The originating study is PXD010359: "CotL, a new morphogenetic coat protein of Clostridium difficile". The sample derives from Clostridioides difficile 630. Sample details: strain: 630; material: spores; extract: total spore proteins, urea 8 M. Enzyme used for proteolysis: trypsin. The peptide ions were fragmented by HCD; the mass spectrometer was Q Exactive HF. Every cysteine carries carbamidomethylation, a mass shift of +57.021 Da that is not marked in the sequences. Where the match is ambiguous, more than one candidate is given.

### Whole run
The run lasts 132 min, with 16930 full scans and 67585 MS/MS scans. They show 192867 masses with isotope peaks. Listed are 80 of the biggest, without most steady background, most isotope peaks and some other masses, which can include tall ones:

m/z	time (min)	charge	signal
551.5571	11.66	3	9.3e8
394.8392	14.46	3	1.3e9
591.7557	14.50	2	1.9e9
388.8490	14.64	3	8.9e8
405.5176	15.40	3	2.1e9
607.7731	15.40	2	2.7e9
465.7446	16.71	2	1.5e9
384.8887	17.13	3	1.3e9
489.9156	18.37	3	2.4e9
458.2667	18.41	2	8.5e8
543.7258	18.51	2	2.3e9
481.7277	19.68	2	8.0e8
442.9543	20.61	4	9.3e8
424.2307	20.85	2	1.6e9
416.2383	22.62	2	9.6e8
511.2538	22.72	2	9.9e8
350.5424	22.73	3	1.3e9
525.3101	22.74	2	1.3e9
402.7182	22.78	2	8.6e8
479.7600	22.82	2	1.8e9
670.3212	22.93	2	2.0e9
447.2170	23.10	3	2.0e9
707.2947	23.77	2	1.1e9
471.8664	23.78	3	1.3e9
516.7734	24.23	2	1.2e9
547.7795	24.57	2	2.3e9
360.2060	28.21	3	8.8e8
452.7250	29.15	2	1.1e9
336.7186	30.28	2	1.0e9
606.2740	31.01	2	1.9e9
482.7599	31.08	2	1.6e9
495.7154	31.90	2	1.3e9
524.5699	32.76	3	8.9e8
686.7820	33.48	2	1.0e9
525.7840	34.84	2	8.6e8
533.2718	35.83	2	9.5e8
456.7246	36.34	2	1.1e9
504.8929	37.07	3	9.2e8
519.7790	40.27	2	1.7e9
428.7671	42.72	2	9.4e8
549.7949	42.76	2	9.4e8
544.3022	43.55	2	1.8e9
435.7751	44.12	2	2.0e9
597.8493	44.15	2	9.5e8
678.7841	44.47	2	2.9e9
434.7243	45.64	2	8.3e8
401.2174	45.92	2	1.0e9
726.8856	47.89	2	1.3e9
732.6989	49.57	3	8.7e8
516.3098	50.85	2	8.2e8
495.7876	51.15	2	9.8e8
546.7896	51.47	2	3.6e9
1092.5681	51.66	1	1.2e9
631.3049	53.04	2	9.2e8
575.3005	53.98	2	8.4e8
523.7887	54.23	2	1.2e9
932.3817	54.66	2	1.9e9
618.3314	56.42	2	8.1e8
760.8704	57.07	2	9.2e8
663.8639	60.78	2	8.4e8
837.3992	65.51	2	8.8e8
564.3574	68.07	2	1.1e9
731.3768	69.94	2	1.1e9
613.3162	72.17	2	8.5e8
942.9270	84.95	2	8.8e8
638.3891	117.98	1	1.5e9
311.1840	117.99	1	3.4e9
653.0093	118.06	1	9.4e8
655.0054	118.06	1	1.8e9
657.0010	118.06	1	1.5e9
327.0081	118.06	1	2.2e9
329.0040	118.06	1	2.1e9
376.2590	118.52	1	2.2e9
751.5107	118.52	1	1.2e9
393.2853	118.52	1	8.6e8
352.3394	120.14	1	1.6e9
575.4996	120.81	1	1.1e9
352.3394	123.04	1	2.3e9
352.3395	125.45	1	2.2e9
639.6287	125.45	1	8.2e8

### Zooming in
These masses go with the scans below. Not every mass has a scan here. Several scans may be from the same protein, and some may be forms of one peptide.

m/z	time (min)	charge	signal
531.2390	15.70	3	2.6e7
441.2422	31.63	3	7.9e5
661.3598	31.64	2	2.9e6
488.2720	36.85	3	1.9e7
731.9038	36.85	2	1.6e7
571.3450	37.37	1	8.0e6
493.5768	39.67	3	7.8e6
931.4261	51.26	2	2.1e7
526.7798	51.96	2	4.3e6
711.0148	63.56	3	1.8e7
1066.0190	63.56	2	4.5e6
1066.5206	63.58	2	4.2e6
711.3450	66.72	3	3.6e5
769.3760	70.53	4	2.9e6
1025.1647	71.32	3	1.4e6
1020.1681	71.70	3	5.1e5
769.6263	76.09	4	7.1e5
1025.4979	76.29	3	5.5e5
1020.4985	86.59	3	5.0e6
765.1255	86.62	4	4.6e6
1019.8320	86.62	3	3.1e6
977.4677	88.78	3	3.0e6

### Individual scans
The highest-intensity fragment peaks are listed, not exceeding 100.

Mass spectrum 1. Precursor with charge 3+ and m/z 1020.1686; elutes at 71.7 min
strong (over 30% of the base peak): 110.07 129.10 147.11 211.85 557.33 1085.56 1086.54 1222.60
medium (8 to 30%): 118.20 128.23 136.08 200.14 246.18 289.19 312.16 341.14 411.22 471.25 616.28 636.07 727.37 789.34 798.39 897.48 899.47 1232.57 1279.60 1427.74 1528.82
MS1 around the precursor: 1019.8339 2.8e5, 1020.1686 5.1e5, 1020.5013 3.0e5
Fragment annotation: 147.11 is y1 +K | 289.19 is y3 +AA | 1222.60 is y11 | 471.25 is b4 | 616.28 is b11++ | 129.10 is y1-H2O | 200.14 is y2-H2O | 341.14 is b3-NH3 | 110.07 is H immonium | 136.08 is Y immonium
Candidates:
- KDNISDDVNMVVYTAAVHPDNEELVAAK selected as M+1 (low)

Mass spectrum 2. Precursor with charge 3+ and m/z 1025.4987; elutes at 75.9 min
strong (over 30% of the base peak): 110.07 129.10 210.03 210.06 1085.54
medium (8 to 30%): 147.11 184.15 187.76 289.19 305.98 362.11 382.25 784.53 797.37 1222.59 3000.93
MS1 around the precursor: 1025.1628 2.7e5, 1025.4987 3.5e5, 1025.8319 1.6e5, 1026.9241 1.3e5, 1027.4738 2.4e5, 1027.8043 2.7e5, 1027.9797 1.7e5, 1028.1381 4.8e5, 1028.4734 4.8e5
Fragment annotation: 147.11 is y1 +K | 289.19 is y3 +AA | 1085.54 is y10 | 1222.59 is y11 +H | 129.10 is y1-H2O | 797.37 is b14-NH3++ | 110.07 is H immonium
Candidates:
- KDNISDDVNM(+15.99)VVYTAAVHPDNEELVAAK selected as M+1 (low)

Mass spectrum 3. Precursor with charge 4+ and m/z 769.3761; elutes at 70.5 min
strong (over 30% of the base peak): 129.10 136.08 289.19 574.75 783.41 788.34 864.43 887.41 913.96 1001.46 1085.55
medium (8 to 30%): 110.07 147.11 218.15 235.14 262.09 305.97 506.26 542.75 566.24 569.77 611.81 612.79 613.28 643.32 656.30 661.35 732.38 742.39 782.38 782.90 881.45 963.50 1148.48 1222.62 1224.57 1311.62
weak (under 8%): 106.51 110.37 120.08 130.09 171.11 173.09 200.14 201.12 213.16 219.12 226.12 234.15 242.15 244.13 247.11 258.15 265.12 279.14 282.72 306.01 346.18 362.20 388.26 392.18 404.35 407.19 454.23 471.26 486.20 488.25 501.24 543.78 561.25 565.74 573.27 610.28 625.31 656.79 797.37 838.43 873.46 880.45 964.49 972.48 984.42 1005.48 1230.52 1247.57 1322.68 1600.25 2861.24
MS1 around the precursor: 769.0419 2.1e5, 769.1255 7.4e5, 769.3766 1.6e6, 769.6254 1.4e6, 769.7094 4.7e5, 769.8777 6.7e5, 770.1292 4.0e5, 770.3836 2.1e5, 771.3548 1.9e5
Fragment annotation: 147.11 is y1 +K | 218.15 is y2 +A | 289.19 is y3 +A | 388.26 is y4 +V | 873.46 is y8 | 1085.55 is y10 +PD | 1222.62 is y11 +H | 611.81 is y11++ | 661.35 is y12++ +V | 732.38 is y14++ +AA | 782.90 is y15++ +T | 864.43 is y16++ +Y | 913.96 is y17++ +V | 963.50 is y18++ +V | 244.13 is b2 +KD | 471.26 is b4 +NI | 788.34 is b7 +SDD | 887.41 is b8 +V | 1001.46 is b9 +N | 501.24 is b9++ | 1148.48 is b10 +M(+15.99) | 574.75 is b10++ | 1247.57 is b11 +V | 129.10 is y1-H2O | 130.09 is y1-NH3 | 200.14 is y2-H2O | 201.12 is y2-NH3 | 742.39 is y7-NH3 | 226.12 is b2-H2O | 454.23 is b4-NH3 | 984.42 is b9-NH3 | 565.74 is b10-H2O++ | 566.24 is b10-NH3++ | 1230.52 is b11-NH3 | 797.37 is b14-NH3++ | 171.11 is internal AV | 173.09 is internal TA | 213.16 is internal LV | 219.12 is internal M(+15.99)V-CO | 247.11 is internal M(+15.99)V | 262.09 is internal NM(+15.99) | 265.12 is internal YT | 346.18 is internal M(+15.99)VV | 407.19 is internal YTAA | 110.07 is H immonium | 136.08 is Y immonium | 783.41 is y15++ isotope
Candidates:
- KDNISDDVNM(+15.99)VVYTAAVHPDNEELVAAK selected as M+1 (high)

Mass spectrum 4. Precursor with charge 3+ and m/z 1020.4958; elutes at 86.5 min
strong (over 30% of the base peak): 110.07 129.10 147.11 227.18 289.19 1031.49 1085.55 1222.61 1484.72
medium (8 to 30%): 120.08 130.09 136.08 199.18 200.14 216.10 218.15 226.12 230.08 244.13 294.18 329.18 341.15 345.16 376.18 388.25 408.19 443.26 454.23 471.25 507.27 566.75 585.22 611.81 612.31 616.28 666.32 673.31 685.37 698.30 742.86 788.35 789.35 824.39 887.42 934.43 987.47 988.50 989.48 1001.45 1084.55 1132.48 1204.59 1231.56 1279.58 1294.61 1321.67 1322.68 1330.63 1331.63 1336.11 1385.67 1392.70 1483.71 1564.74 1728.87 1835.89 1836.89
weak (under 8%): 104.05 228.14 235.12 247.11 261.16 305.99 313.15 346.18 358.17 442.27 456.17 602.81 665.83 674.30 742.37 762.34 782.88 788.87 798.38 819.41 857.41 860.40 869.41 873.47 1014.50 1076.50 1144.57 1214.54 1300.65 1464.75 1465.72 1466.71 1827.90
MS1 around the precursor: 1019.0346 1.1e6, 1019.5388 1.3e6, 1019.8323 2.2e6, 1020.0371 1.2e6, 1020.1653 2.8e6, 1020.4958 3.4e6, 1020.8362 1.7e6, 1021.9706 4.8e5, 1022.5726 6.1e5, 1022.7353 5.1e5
Fragment annotation: 147.11 is y1 +K | 218.15 is y2 +A | 289.19 is y3 +A | 388.25 is y4 +V | 873.47 is y8 | 988.50 is y9 +D | 1085.55 is y10 +P | 1222.61 is y11 +H | 611.81 is y11++ | 1321.67 is y12 +V | 1392.70 is y13 +A | 244.13 is b2 +KD | 358.17 is b3 +N | 471.25 is b4 +I | 673.31 is b6 +SD | 788.35 is b7 +D | 887.42 is b8 +V | 1001.45 is b9 +N | 1132.48 is b10 +M | 566.75 is b10++ | 1231.56 is b11 +V | 616.28 is b11++ | 1330.63 is b12 +V | 665.83 is b12++ | 1835.89 is b17 | 1214.54 is b22++ | 129.10 is y1-H2O | 130.09 is y1-NH3 | 200.14 is y2-H2O | 1204.59 is y11-H2O | 602.81 is y11-H2O++ | 226.12 is b2-H2O | 341.15 is b3-NH3 | 454.23 is b4-NH3 | 869.41 is b8-H2O | 788.87 is b14-H2O++ | 789.35 is b14-NH3++ | 824.39 is b15-H2O++ | 860.40 is b16-NH3++ | 443.26 is a4 | 228.14 is internal NI | 230.08 is internal DN | 235.12 is internal HP | 345.16 is internal VNM | 456.17 is internal PDNE | 585.22 is internal PDNEE | 698.30 is internal PDNEEL | 104.05 is M immonium | 110.07 is H immonium | 136.08 is Y immonium | 612.31 is y11++ isotope | 666.32 is b12++ isotope | 1322.68 is y12 isotope | 1331.63 is b12 isotope | 1836.89 is b17 isotope
Candidates:
- KDNISDDVNMVVYTAAVHPDNEELVAAK selected as M+2 (high)

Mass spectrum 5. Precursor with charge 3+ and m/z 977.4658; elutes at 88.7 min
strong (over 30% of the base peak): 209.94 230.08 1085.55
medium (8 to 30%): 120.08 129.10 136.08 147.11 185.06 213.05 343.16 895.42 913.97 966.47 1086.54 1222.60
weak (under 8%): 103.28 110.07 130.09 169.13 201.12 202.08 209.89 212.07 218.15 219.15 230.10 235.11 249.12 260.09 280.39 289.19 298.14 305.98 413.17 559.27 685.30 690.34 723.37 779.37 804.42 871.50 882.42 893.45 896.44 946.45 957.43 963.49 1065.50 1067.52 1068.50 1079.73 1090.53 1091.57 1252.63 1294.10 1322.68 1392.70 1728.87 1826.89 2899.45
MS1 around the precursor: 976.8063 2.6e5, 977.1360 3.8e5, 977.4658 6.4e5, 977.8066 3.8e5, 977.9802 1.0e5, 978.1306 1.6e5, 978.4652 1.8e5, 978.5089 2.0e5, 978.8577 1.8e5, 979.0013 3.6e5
Fragment annotation: 147.11 is y1 +K | 218.15 is y2 +A | 289.19 is y3 +A | 1085.55 is y10 | 1222.60 is y11 +H | 1392.70 is y13 +AV | 913.97 is y17++ | 963.49 is y18++ +V | 1086.54 is y20++ +N(+0.98)M | 230.08 is b2 +DN | 343.16 is b3 +I | 129.10 is y1-H2O | 130.09 is y1-NH3 | 201.12 is y2-NH3 | 1068.50 is y10-NH3 | 723.37 is y14-H2O++ | 212.07 is b2-H2O | 213.05 is b2-NH3 | 413.17 is b4-NH3 | 202.08 is a2 | 110.07 is H immonium | 136.08 is Y immonium
Candidates:
- DNISDDVN(+0.98)MVVYTAAVHPDNEELVAAK (low)
- DNISDDVNMVVYTAAVHPDNEELVAAK selected as M+1 (very low)

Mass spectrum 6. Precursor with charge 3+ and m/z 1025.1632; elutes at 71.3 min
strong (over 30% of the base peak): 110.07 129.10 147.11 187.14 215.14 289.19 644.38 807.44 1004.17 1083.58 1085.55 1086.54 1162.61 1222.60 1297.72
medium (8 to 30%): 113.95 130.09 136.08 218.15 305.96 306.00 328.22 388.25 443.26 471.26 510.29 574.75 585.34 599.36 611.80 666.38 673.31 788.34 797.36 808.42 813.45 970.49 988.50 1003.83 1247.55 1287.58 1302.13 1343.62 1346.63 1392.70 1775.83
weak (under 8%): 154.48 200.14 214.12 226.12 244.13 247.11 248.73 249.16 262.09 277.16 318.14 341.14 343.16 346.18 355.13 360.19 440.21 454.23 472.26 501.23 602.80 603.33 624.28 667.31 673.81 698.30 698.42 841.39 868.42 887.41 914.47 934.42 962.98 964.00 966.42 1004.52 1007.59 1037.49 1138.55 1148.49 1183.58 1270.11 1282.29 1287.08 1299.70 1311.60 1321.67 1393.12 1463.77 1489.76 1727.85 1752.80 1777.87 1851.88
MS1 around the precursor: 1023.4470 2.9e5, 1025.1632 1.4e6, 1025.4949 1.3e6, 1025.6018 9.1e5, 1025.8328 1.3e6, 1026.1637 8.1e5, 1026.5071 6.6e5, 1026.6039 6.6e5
Fragment annotation: 147.11 is y1 +K | 218.15 is y2 +A | 289.19 is y3 +A | 388.25 is y4 +V | 988.50 is y9 | 1085.55 is y10 +P | 1222.60 is y11 +H | 611.80 is y11++ | 1321.67 is y12 +V | 1392.70 is y13 +A | 1463.77 is y14 +A | 1727.85 is y16 +YT | 1302.13 is y24++ | 244.13 is b2 +KD | 471.26 is b4 +NI | 673.31 is b6 +SD | 788.34 is b7 +D | 887.41 is b8 +V | 501.23 is b9++ +N | 1148.49 is b10 +M(+15.99) | 574.75 is b10++ | 1247.55 is b11 +V | 624.28 is b11++ | 1346.63 is b12 +V | 673.81 is b12++ | 841.39 is b15++ +YTA | 1752.80 is b16 +A | 1851.88 is b17 +V | 1287.08 is b23++ | 1343.62 is b24++ +L | 129.10 is y1-H2O | 130.09 is y1-NH3 | 200.14 is y2-H2O | 970.49 is y9-H2O | 602.80 is y11-H2O++ | 1270.11 is y24-CH4SO++ | 226.12 is b2-H2O | 341.14 is b3-NH3 | 454.23 is b4-NH3 | 797.36 is b14-NH3++ | 443.26 is a4 | 1003.83 is prec-CH4SO+++ | 214.12 is internal VN | 247.11 is internal M(+15.99)V | 262.09 is internal NM(+15.99) | 343.16 is internal DNI | 346.18 is internal M(+15.99)VV | 698.30 is internal PDNEEL | 110.07 is H immonium | 136.08 is Y immonium | 1004.17 is prec-CH4SO+++ isotope
Candidates:
- KDNISDDVNM(+15.99)VVYTAAVHPDNEELVAAK (high)

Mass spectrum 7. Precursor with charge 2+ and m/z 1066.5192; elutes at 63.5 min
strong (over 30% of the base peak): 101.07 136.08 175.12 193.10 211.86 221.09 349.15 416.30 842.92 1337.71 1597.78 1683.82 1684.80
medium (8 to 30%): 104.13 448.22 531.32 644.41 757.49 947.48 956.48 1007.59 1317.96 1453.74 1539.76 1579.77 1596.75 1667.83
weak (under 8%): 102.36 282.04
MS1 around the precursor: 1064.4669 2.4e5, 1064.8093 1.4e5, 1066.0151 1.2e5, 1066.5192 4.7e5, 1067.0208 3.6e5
Fragment annotation: 175.12 is y1 +R | 416.30 is y3 +KL | 531.32 is y4 +D | 644.41 is y5 +L | 757.49 is y6 +L | 1007.59 is y8 +SY | 1337.71 is y11 +SNE | 1539.76 is y13 +SD | 1683.82 is y15 +SG | 221.09 is b2 +GY | 349.15 is b3 +Q | 448.22 is b4 +V | 1579.77 is y14-NH3 | 193.10 is a2 | 101.07 is Q immonium | 136.08 is Y immonium
Candidates:
- GYQVSGSDSNESYLLDKLR selected as M+1 (high)

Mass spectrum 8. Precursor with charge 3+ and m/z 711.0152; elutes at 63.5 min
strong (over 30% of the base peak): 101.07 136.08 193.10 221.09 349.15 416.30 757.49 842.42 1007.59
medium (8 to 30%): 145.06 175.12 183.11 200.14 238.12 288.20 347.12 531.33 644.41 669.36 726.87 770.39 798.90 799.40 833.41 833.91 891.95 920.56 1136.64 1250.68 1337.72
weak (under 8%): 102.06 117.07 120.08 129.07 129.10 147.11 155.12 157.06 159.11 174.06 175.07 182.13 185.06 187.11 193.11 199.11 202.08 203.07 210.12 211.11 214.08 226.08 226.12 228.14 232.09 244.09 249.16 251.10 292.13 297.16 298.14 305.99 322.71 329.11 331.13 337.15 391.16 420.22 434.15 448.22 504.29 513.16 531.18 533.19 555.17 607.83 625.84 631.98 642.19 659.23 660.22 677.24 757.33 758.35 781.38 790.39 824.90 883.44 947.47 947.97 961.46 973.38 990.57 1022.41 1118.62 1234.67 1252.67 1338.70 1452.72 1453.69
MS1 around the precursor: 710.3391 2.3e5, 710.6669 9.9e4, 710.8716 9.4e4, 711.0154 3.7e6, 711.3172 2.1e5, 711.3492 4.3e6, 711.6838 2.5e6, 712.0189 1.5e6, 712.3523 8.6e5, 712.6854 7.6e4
Fragment annotation: 175.12 is y1 +R | 288.20 is y2 +L | 416.30 is y3 +K | 531.33 is y4 +D | 644.41 is y5 +L | 322.71 is y5++ | 757.49 is y6 +L | 920.56 is y7 +Y | 1007.59 is y8 +S | 504.29 is y8++ | 1136.64 is y9 +E | 1250.68 is y10 +N | 625.84 is y10++ | 1337.72 is y11 +S | 669.36 is y11++ | 1452.72 is y12 +D | 726.87 is y12++ | 770.39 is y13++ +S | 798.90 is y14++ +G | 842.42 is y15++ +S | 891.95 is y16++ +V | 221.09 is b2 +GY | 349.15 is b3 +Q | 448.22 is b4 +V | 200.14 is y3-NH3++ | 990.57 is y8-NH3 | 1118.62 is y9-H2O | 790.39 is y14-NH3++ | 833.41 is y15-H2O++ | 833.91 is y15-NH3++ | 883.44 is y16-NH3++ | 947.47 is y17-NH3++ | 193.10 is a2 | 420.22 is a4 | 117.07 is internal SG-CO | 145.06 is internal SG | 159.11 is internal VS-CO | 175.07 is internal SD-CO | 185.06 is internal SD-H2O | 187.11 is internal VS | 202.08 is internal SN | 203.07 is internal SD | 214.08 is internal SGS-H2O | 226.08 is internal NE-H2O | 228.14 is internal QV | 232.09 is internal SGS | 244.09 is internal NE | 251.10 is internal SY | 292.13 is internal YQ | 347.12 is internal SGSD | 101.07 is Q immonium | 102.06 is E immonium | 136.08 is Y immonium | 799.40 is y14++ isotope | 947.97 is y17-NH3++ isotope
Candidates:
- GYQVSGSDSNESYLLDKLR (high)

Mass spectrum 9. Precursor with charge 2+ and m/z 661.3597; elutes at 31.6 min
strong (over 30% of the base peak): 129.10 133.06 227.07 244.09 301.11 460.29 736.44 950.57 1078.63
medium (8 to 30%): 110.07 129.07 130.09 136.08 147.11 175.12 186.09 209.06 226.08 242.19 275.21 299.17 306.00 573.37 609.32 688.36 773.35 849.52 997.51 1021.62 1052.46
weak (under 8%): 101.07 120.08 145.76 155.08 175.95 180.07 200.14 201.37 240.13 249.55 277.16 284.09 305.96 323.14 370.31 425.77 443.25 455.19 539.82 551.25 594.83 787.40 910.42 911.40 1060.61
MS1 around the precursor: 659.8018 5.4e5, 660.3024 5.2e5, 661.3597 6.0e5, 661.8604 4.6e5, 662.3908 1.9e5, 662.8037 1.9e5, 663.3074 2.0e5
Fragment annotation: 147.11 is y1 +K | 275.21 is y2 +K | 460.29 is y4 +GQ | 573.37 is y5 +I | 736.44 is y6 +Y | 849.52 is y7 +I | 950.57 is y8 +T | 1078.63 is y10 +GA | 539.82 is y10++ | 244.09 is b2 +DQ | 301.11 is b3 +G | 129.10 is y1-H2O | 130.09 is y1-NH3 | 1060.61 is y10-H2O | 226.08 is b2-H2O | 227.07 is b2-NH3 | 284.09 is b3-NH3 | 455.19 is b5-H2O | 129.07 is internal GA | 186.09 is internal QG | 277.16 is internal IY | 299.17 is internal IGQ | 101.07 is Q immonium | 136.08 is Y immonium
Candidates:
- DQGATIYIGQKK (high)

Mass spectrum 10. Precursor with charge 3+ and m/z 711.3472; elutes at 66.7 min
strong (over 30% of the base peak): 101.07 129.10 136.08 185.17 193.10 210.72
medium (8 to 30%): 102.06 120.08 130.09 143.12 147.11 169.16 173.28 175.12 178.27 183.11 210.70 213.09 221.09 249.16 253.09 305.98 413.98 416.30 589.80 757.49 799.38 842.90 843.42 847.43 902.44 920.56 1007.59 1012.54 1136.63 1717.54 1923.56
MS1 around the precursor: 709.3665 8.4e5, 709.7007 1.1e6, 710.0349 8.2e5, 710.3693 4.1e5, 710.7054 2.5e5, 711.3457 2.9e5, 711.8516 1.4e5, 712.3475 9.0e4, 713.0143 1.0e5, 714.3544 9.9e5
Relative to scan 8, the neutral mass is about 1.00 Da heavier. Shared peaks include scan 8's b2, y1, y3, y6, y7, y8 and y9. Shifted by that mass, divided by the ion's charge: that scan's y14++ to 799.38, y15++ to 842.90.
Fragment annotation: 175.12 is y1 +R | 416.30 is y3 +KL | 757.49 is y6 +LLD | 920.56 is y7 +Y | 1007.59 is y8 +S | 1136.63 is y9 +E | 799.38 is y14++ | 842.90 is y15++ +S | 221.09 is b2 +GY | 193.10 is a2 | 101.07 is Q immonium | 102.06 is E immonium | 136.08 is Y immonium
Candidates:
- GYQVSGSDSN(+0.98)ESYLLDKLR (fairly high)

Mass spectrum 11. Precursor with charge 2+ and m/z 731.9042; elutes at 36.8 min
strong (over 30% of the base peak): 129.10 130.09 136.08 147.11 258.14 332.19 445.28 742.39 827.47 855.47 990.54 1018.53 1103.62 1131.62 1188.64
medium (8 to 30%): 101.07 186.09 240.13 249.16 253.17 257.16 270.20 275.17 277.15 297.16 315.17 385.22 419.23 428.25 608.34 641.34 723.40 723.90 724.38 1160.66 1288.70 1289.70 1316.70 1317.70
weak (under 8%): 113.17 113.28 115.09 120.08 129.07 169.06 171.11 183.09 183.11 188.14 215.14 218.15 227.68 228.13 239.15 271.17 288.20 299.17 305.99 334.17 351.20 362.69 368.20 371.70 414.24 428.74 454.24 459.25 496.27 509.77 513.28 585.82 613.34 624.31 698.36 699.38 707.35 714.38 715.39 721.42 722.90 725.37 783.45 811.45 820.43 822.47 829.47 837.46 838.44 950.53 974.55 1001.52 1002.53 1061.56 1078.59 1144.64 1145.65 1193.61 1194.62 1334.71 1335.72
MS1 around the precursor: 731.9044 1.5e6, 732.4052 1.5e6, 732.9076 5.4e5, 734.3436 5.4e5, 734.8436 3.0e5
Fragment annotation: 147.11 is y1 +K | 275.17 is y2 +Q | 332.19 is y3 +G | 445.28 is y4 +I | 608.34 is y5 +Y | 721.42 is y6 +I | 822.47 is y7 +T | 950.53 is y9 +GA | 1078.59 is y10 +Q | 1193.61 is y11 +D | 270.20 is b2 +LR | 385.22 is b3 +D | 513.28 is b4 +Q | 641.34 is b6 +GA | 742.39 is b7 +T | 371.70 is b7++ | 855.47 is b8 +I | 1018.53 is b9 +Y | 509.77 is b9++ | 1131.62 is b10 +I | 1188.64 is b11 +G | 1316.70 is b12 +Q | 129.10 is y1-H2O | 130.09 is y1-NH3 | 257.16 is y2-H2O | 258.14 is y2-NH3 | 315.17 is y3-NH3 | 428.25 is y4-NH3 | 1061.56 is y10-NH3 | 253.17 is b2-NH3 | 368.20 is b3-NH3 | 624.31 is b6-NH3 | 724.38 is b7-H2O | 362.69 is b7-H2O++ | 837.46 is b8-H2O | 838.44 is b8-NH3 | 419.23 is b8-H2O++ | 585.82 is b11-H2O++ | 613.34 is a6 | 827.47 is a8 | 990.54 is a9 | 1103.62 is a10 | 1288.70 is a12 | 722.90 is prec-H2O++ | 723.40 is prec-NH3++ | 129.07 is internal GA | 171.11 is internal IG | 186.09 is internal QG | 215.14 is internal TI | 249.16 is internal IY-CO | 277.15 is internal IY | 299.17 is internal IGQ | 334.17 is internal YIG | 101.07 is Q immonium | 136.08 is Y immonium | 723.90 is prec-NH3++ isotope | 1289.70 is a12 isotope | 1317.70 is b12 isotope
Candidates:
- LRDQGATIYIGQK (high)

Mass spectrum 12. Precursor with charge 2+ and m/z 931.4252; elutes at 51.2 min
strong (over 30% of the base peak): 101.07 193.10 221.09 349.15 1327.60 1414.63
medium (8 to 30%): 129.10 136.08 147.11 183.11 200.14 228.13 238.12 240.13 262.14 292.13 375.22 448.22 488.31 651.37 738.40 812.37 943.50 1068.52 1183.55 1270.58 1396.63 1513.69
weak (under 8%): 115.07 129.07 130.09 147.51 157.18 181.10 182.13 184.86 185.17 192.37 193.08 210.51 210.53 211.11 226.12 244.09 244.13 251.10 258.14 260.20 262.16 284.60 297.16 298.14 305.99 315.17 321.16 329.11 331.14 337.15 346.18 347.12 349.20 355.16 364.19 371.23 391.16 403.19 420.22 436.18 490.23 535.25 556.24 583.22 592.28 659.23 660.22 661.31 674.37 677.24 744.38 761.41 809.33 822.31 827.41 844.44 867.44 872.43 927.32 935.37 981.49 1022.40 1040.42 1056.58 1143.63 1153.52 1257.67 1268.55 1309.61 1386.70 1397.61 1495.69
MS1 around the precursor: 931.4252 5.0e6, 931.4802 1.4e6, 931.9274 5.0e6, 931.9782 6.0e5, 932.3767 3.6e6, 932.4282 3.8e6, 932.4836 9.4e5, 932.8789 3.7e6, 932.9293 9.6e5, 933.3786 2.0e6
Relative to scan 8, the neutral mass is about 269.19 Da lighter. The peaks in common include scan 8's b2, b3 and b4. Shifted by that mass: scan 8's y3 to 147.11 (y1 here), y4 to 262.14 (y2 here), y5 to 375.22 (y3 here), y6 to 488.31 (y4 here), y7 to 651.37 (y5 here).
Fragment annotation: 147.11 is y1 +K | 262.14 is y2 +D | 375.22 is y3 +L | 488.31 is y4 +L | 651.37 is y5 +Y | 738.40 is y6 +S | 867.44 is y7 +E | 981.49 is y8 +N | 1068.52 is y9 +S | 1183.55 is y10 +D | 1270.58 is y11 +S | 1327.60 is y12 +G | 1414.63 is y13 +S | 1513.69 is y14 +V | 221.09 is b2 +GY | 349.15 is b3 +Q | 448.22 is b4 +V | 535.25 is b5 +S | 592.28 is b6 +G | 129.10 is y1-H2O | 130.09 is y1-NH3 | 244.13 is y2-H2O | 1396.63 is y13-H2O | 1397.61 is y13-NH3 | 1495.69 is y14-H2O | 812.37 is y15-H2O++ | 331.14 is b3-H2O | 193.10 is a2 | 321.16 is a3 | 420.22 is a4 | 200.14 is internal QV-CO | 228.13 is internal QV | 244.09 is internal NE | 251.10 is internal SY | 292.13 is internal YQ | 297.16 is internal QVS-H2O | 315.17 is internal QVS | 346.18 is internal SYL-H2O | 347.12 is internal SGSD | 364.19 is internal SYL | 101.07 is Q immonium | 136.08 is Y immonium
Candidates:
- GYQVSGSDSNESYLLDK (high)

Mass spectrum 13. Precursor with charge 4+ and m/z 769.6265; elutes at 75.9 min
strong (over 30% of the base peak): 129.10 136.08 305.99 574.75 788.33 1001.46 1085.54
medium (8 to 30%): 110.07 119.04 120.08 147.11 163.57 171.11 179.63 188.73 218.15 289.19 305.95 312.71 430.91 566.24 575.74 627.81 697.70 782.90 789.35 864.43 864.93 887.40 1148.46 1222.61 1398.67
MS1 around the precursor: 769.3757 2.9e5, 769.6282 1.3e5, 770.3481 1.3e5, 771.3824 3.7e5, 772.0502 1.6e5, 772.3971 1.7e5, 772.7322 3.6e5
Fragment annotation: 147.11 is y1 +K | 218.15 is y2 +A | 289.19 is y3 +A | 1085.54 is y10 | 1222.61 is y11 +H | 782.90 is y15++ | 864.43 is y16++ +Y | 788.33 is b7 | 887.40 is b8 +V | 1001.46 is b9 +N | 574.75 is b10++ +M(+15.99) | 129.10 is y1-H2O | 566.24 is b10-NH3++ | 171.11 is internal AV | 110.07 is H immonium | 136.08 is Y immonium | 864.93 is y16++ isotope
Candidates:
- KDNISDDVNM(+15.99)VVYTAAVHPDNEELVAAK selected as M+2 (fairly high)

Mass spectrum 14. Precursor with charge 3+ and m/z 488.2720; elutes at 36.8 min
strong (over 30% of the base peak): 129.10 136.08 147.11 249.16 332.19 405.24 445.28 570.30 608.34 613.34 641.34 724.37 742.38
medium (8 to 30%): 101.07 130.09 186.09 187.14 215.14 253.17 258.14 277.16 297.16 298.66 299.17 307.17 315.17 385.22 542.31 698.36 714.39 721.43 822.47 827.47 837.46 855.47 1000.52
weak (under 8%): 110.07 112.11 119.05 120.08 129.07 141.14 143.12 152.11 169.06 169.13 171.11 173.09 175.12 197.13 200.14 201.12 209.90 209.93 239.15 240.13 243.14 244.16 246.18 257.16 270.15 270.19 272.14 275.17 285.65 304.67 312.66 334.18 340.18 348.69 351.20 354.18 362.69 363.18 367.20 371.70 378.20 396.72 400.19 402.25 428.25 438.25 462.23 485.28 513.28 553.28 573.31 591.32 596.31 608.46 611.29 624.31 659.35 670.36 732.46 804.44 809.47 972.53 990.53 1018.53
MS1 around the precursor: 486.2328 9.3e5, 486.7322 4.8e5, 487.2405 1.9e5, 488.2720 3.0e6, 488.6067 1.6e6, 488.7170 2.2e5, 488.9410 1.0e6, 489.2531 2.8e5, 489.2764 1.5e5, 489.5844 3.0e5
The same neutral mass as scan 11, at another charge and at about the same time. Shared peaks include scan 11's b9, y1, y2, y3, y4, y5, y6 and y7.
Fragment annotation: 147.11 is y1 +K | 275.17 is y2 +Q | 332.19 is y3 +G | 445.28 is y4 +I | 608.34 is y5 +Y | 304.67 is y5++ | 721.43 is y6 +I | 822.47 is y7 +T | 270.19 is b2 +LR | 385.22 is b3 +D | 513.28 is b4 +Q | 570.30 is b5 +G | 285.65 is b5++ | 641.34 is b6 +A | 742.38 is b7 +T | 371.70 is b7++ | 855.47 is b8 +I | 1018.53 is b9 +Y | 129.10 is y1-H2O | 130.09 is y1-NH3 | 257.16 is y2-H2O | 258.14 is y2-NH3 | 315.17 is y3-NH3 | 428.25 is y4-NH3 | 591.32 is y5-NH3 | 253.17 is b2-NH3 | 553.28 is b5-NH3 | 624.31 is b6-NH3 | 312.66 is b6-NH3++ | 724.37 is b7-H2O | 362.69 is b7-H2O++ | 363.18 is b7-NH3++ | 837.46 is b8-H2O | 1000.52 is b9-H2O | 485.28 is a4 | 542.31 is a5 | 613.34 is a6 | 714.39 is a7 | 827.47 is a8 | 129.07 is internal GA | 143.12 is internal IG-CO | 171.11 is internal IG | 173.09 is internal AT | 186.09 is internal QG | 187.14 is internal TI-CO | 197.13 is internal TI-H2O | 215.14 is internal TI | 249.16 is internal IY-CO | 272.14 is internal RD | 277.16 is internal IY | 299.17 is internal IGQ | 334.18 is internal YIG | 378.20 is internal TIY | 462.23 is internal YIGQ | 101.07 is Q immonium | 136.08 is Y immonium
Candidates:
- LRDQGATIYIGQK (high)

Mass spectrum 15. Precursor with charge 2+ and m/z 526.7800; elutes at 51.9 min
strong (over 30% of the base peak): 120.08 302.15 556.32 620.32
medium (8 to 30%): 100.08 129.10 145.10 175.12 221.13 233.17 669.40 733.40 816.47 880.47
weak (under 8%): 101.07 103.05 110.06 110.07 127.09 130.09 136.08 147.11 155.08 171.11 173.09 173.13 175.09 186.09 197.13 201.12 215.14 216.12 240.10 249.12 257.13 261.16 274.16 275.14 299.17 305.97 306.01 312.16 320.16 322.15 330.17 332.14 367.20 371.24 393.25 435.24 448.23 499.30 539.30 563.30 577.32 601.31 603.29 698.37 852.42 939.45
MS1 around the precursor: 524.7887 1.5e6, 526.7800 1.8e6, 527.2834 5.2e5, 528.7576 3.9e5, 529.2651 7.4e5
Fragment annotation: 175.12 is y1 +R | 322.15 is y2 +M(+15.99) | 435.24 is y3 +I | 563.30 is y4 +Q | 620.32 is y5 +G | 733.40 is y6 +L | 367.20 is y6++ | 880.47 is y7 +F | 173.09 is b2 +AT | 320.16 is b3 +F | 371.24 is y3-CH4SO | 499.30 is y4-CH4SO | 556.32 is y5-CH4SO | 603.29 is y5-NH3 | 669.40 is y6-CH4SO | 816.47 is y7-CH4SO | 155.08 is b2-H2O | 302.15 is b3-H2O | 145.10 is a2 | 171.11 is internal LG | 186.09 is internal GQ | 221.13 is internal TF-CO | 233.17 is internal FL-CO | 249.12 is internal TF | 261.16 is internal FL | 299.17 is internal LGQ | 101.07 is Q immonium | 120.08 is F immonium
Candidates:
- ATFLGQIM(+15.99)R (high)

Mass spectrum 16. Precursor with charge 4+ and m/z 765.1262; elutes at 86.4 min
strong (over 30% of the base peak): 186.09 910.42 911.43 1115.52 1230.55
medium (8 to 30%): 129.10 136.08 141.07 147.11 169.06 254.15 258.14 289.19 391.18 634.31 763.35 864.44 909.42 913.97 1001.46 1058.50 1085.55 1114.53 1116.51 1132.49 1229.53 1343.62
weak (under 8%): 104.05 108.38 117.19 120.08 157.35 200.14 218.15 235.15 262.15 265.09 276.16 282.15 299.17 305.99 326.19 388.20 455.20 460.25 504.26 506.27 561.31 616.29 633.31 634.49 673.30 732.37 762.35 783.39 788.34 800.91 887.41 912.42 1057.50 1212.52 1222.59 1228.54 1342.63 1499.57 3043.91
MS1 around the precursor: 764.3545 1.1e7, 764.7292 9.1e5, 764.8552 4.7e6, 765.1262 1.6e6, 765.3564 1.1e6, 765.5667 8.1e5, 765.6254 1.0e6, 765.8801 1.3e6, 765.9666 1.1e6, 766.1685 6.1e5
Relative to scan 6, this peptide measures about 15.99 Da lighter. Shared peaks include scan 6's b6, b7, b8, y1, y2, y3, y10 and y11. Moved by the same mass, divided by the ion's charge: scan 6's b10 to 1132.49, b11++ to 616.29.
Fragment annotation: 147.11 is y1 +K | 218.15 is y2 +A | 289.19 is y3 +A | 1085.55 is y10 | 1222.59 is y11 +H | 732.37 is y14++ +AAV | 864.44 is y16++ +YT | 913.97 is y17++ +V | 673.30 is b6 | 788.34 is b7 +D | 887.41 is b8 +V | 1001.46 is b9 +N | 1132.49 is b10 +M | 616.29 is b11++ +V | 129.10 is y1-H2O | 200.14 is y2-H2O | 104.05 is M immonium | 136.08 is Y immonium
Candidates:
- KDNISDDVNMVVYTAAVHPDNEELVAAK (fairly high)
Likely also present: ANLDGFFEELDEK/2 at m/z 763.85, with 186.09 is b2 | 276.16 is y2 | 299.17 is b3 | 391.18 is y3 | 504.26 is y4 | 633.31 is y5 | 762.35 is y6 | 909.42 is y7 | 1228.54 is y10

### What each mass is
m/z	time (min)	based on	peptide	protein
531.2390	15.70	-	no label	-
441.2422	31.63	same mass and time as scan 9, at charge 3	DQGATIYIGQKK	murC
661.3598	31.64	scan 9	DQGATIYIGQKK	murC
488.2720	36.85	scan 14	LRDQGATIYIGQK	murC
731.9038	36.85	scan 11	LRDQGATIYIGQK	murC
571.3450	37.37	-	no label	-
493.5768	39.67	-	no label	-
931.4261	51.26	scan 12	GYQVSGSDSNESYLLDK	murC
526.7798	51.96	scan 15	ATFLGQIM(+15.99)R	murC
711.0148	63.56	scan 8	GYQVSGSDSNESYLLDKLR	murC
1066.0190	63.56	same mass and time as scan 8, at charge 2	GYQVSGSDSNESYLLDKLR	murC
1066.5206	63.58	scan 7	GYQVSGSDSNESYLLDKLR selected as M+1	murC
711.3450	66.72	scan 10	GYQVSGSDSN(+0.98)ESYLLDKLR	murC
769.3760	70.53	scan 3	KDNISDDVNM(+15.99)VVYTAAVHPDNEELVAAK selected as M+1	murC
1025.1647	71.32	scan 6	KDNISDDVNM(+15.99)VVYTAAVHPDNEELVAAK	murC
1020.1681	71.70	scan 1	KDNISDDVNMVVYTAAVHPDNEELVAAK selected as M+1 (uncertain)	murC, if the peptide is right
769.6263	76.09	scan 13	KDNISDDVNM(+15.99)VVYTAAVHPDNEELVAAK selected as M+2	murC
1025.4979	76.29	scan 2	KDNISDDVNM(+15.99)VVYTAAVHPDNEELVAAK selected as M+1 (uncertain)	murC, if the peptide is right
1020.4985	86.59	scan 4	KDNISDDVNMVVYTAAVHPDNEELVAAK selected as M+2	murC
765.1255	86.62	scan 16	KDNISDDVNMVVYTAAVHPDNEELVAAK	murC
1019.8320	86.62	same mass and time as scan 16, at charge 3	KDNISDDVNMVVYTAAVHPDNEELVAAK	murC
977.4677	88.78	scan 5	DNISDDVN(+0.98)MVVYTAAVHPDNEELVAAK (uncertain)	murC

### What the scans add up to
- Scans 3, 4, 5, 6, 7, 8, 9, 10, 11, 12, 13, 14, 15 and 16: 7 peptides of UDP-N-acetylmuramate--L-alanine ligase (murC, Q181B7). These scans cover residues 24-81 and 91-99 of its 450 residues. Scans 1 and 2 may belong here too.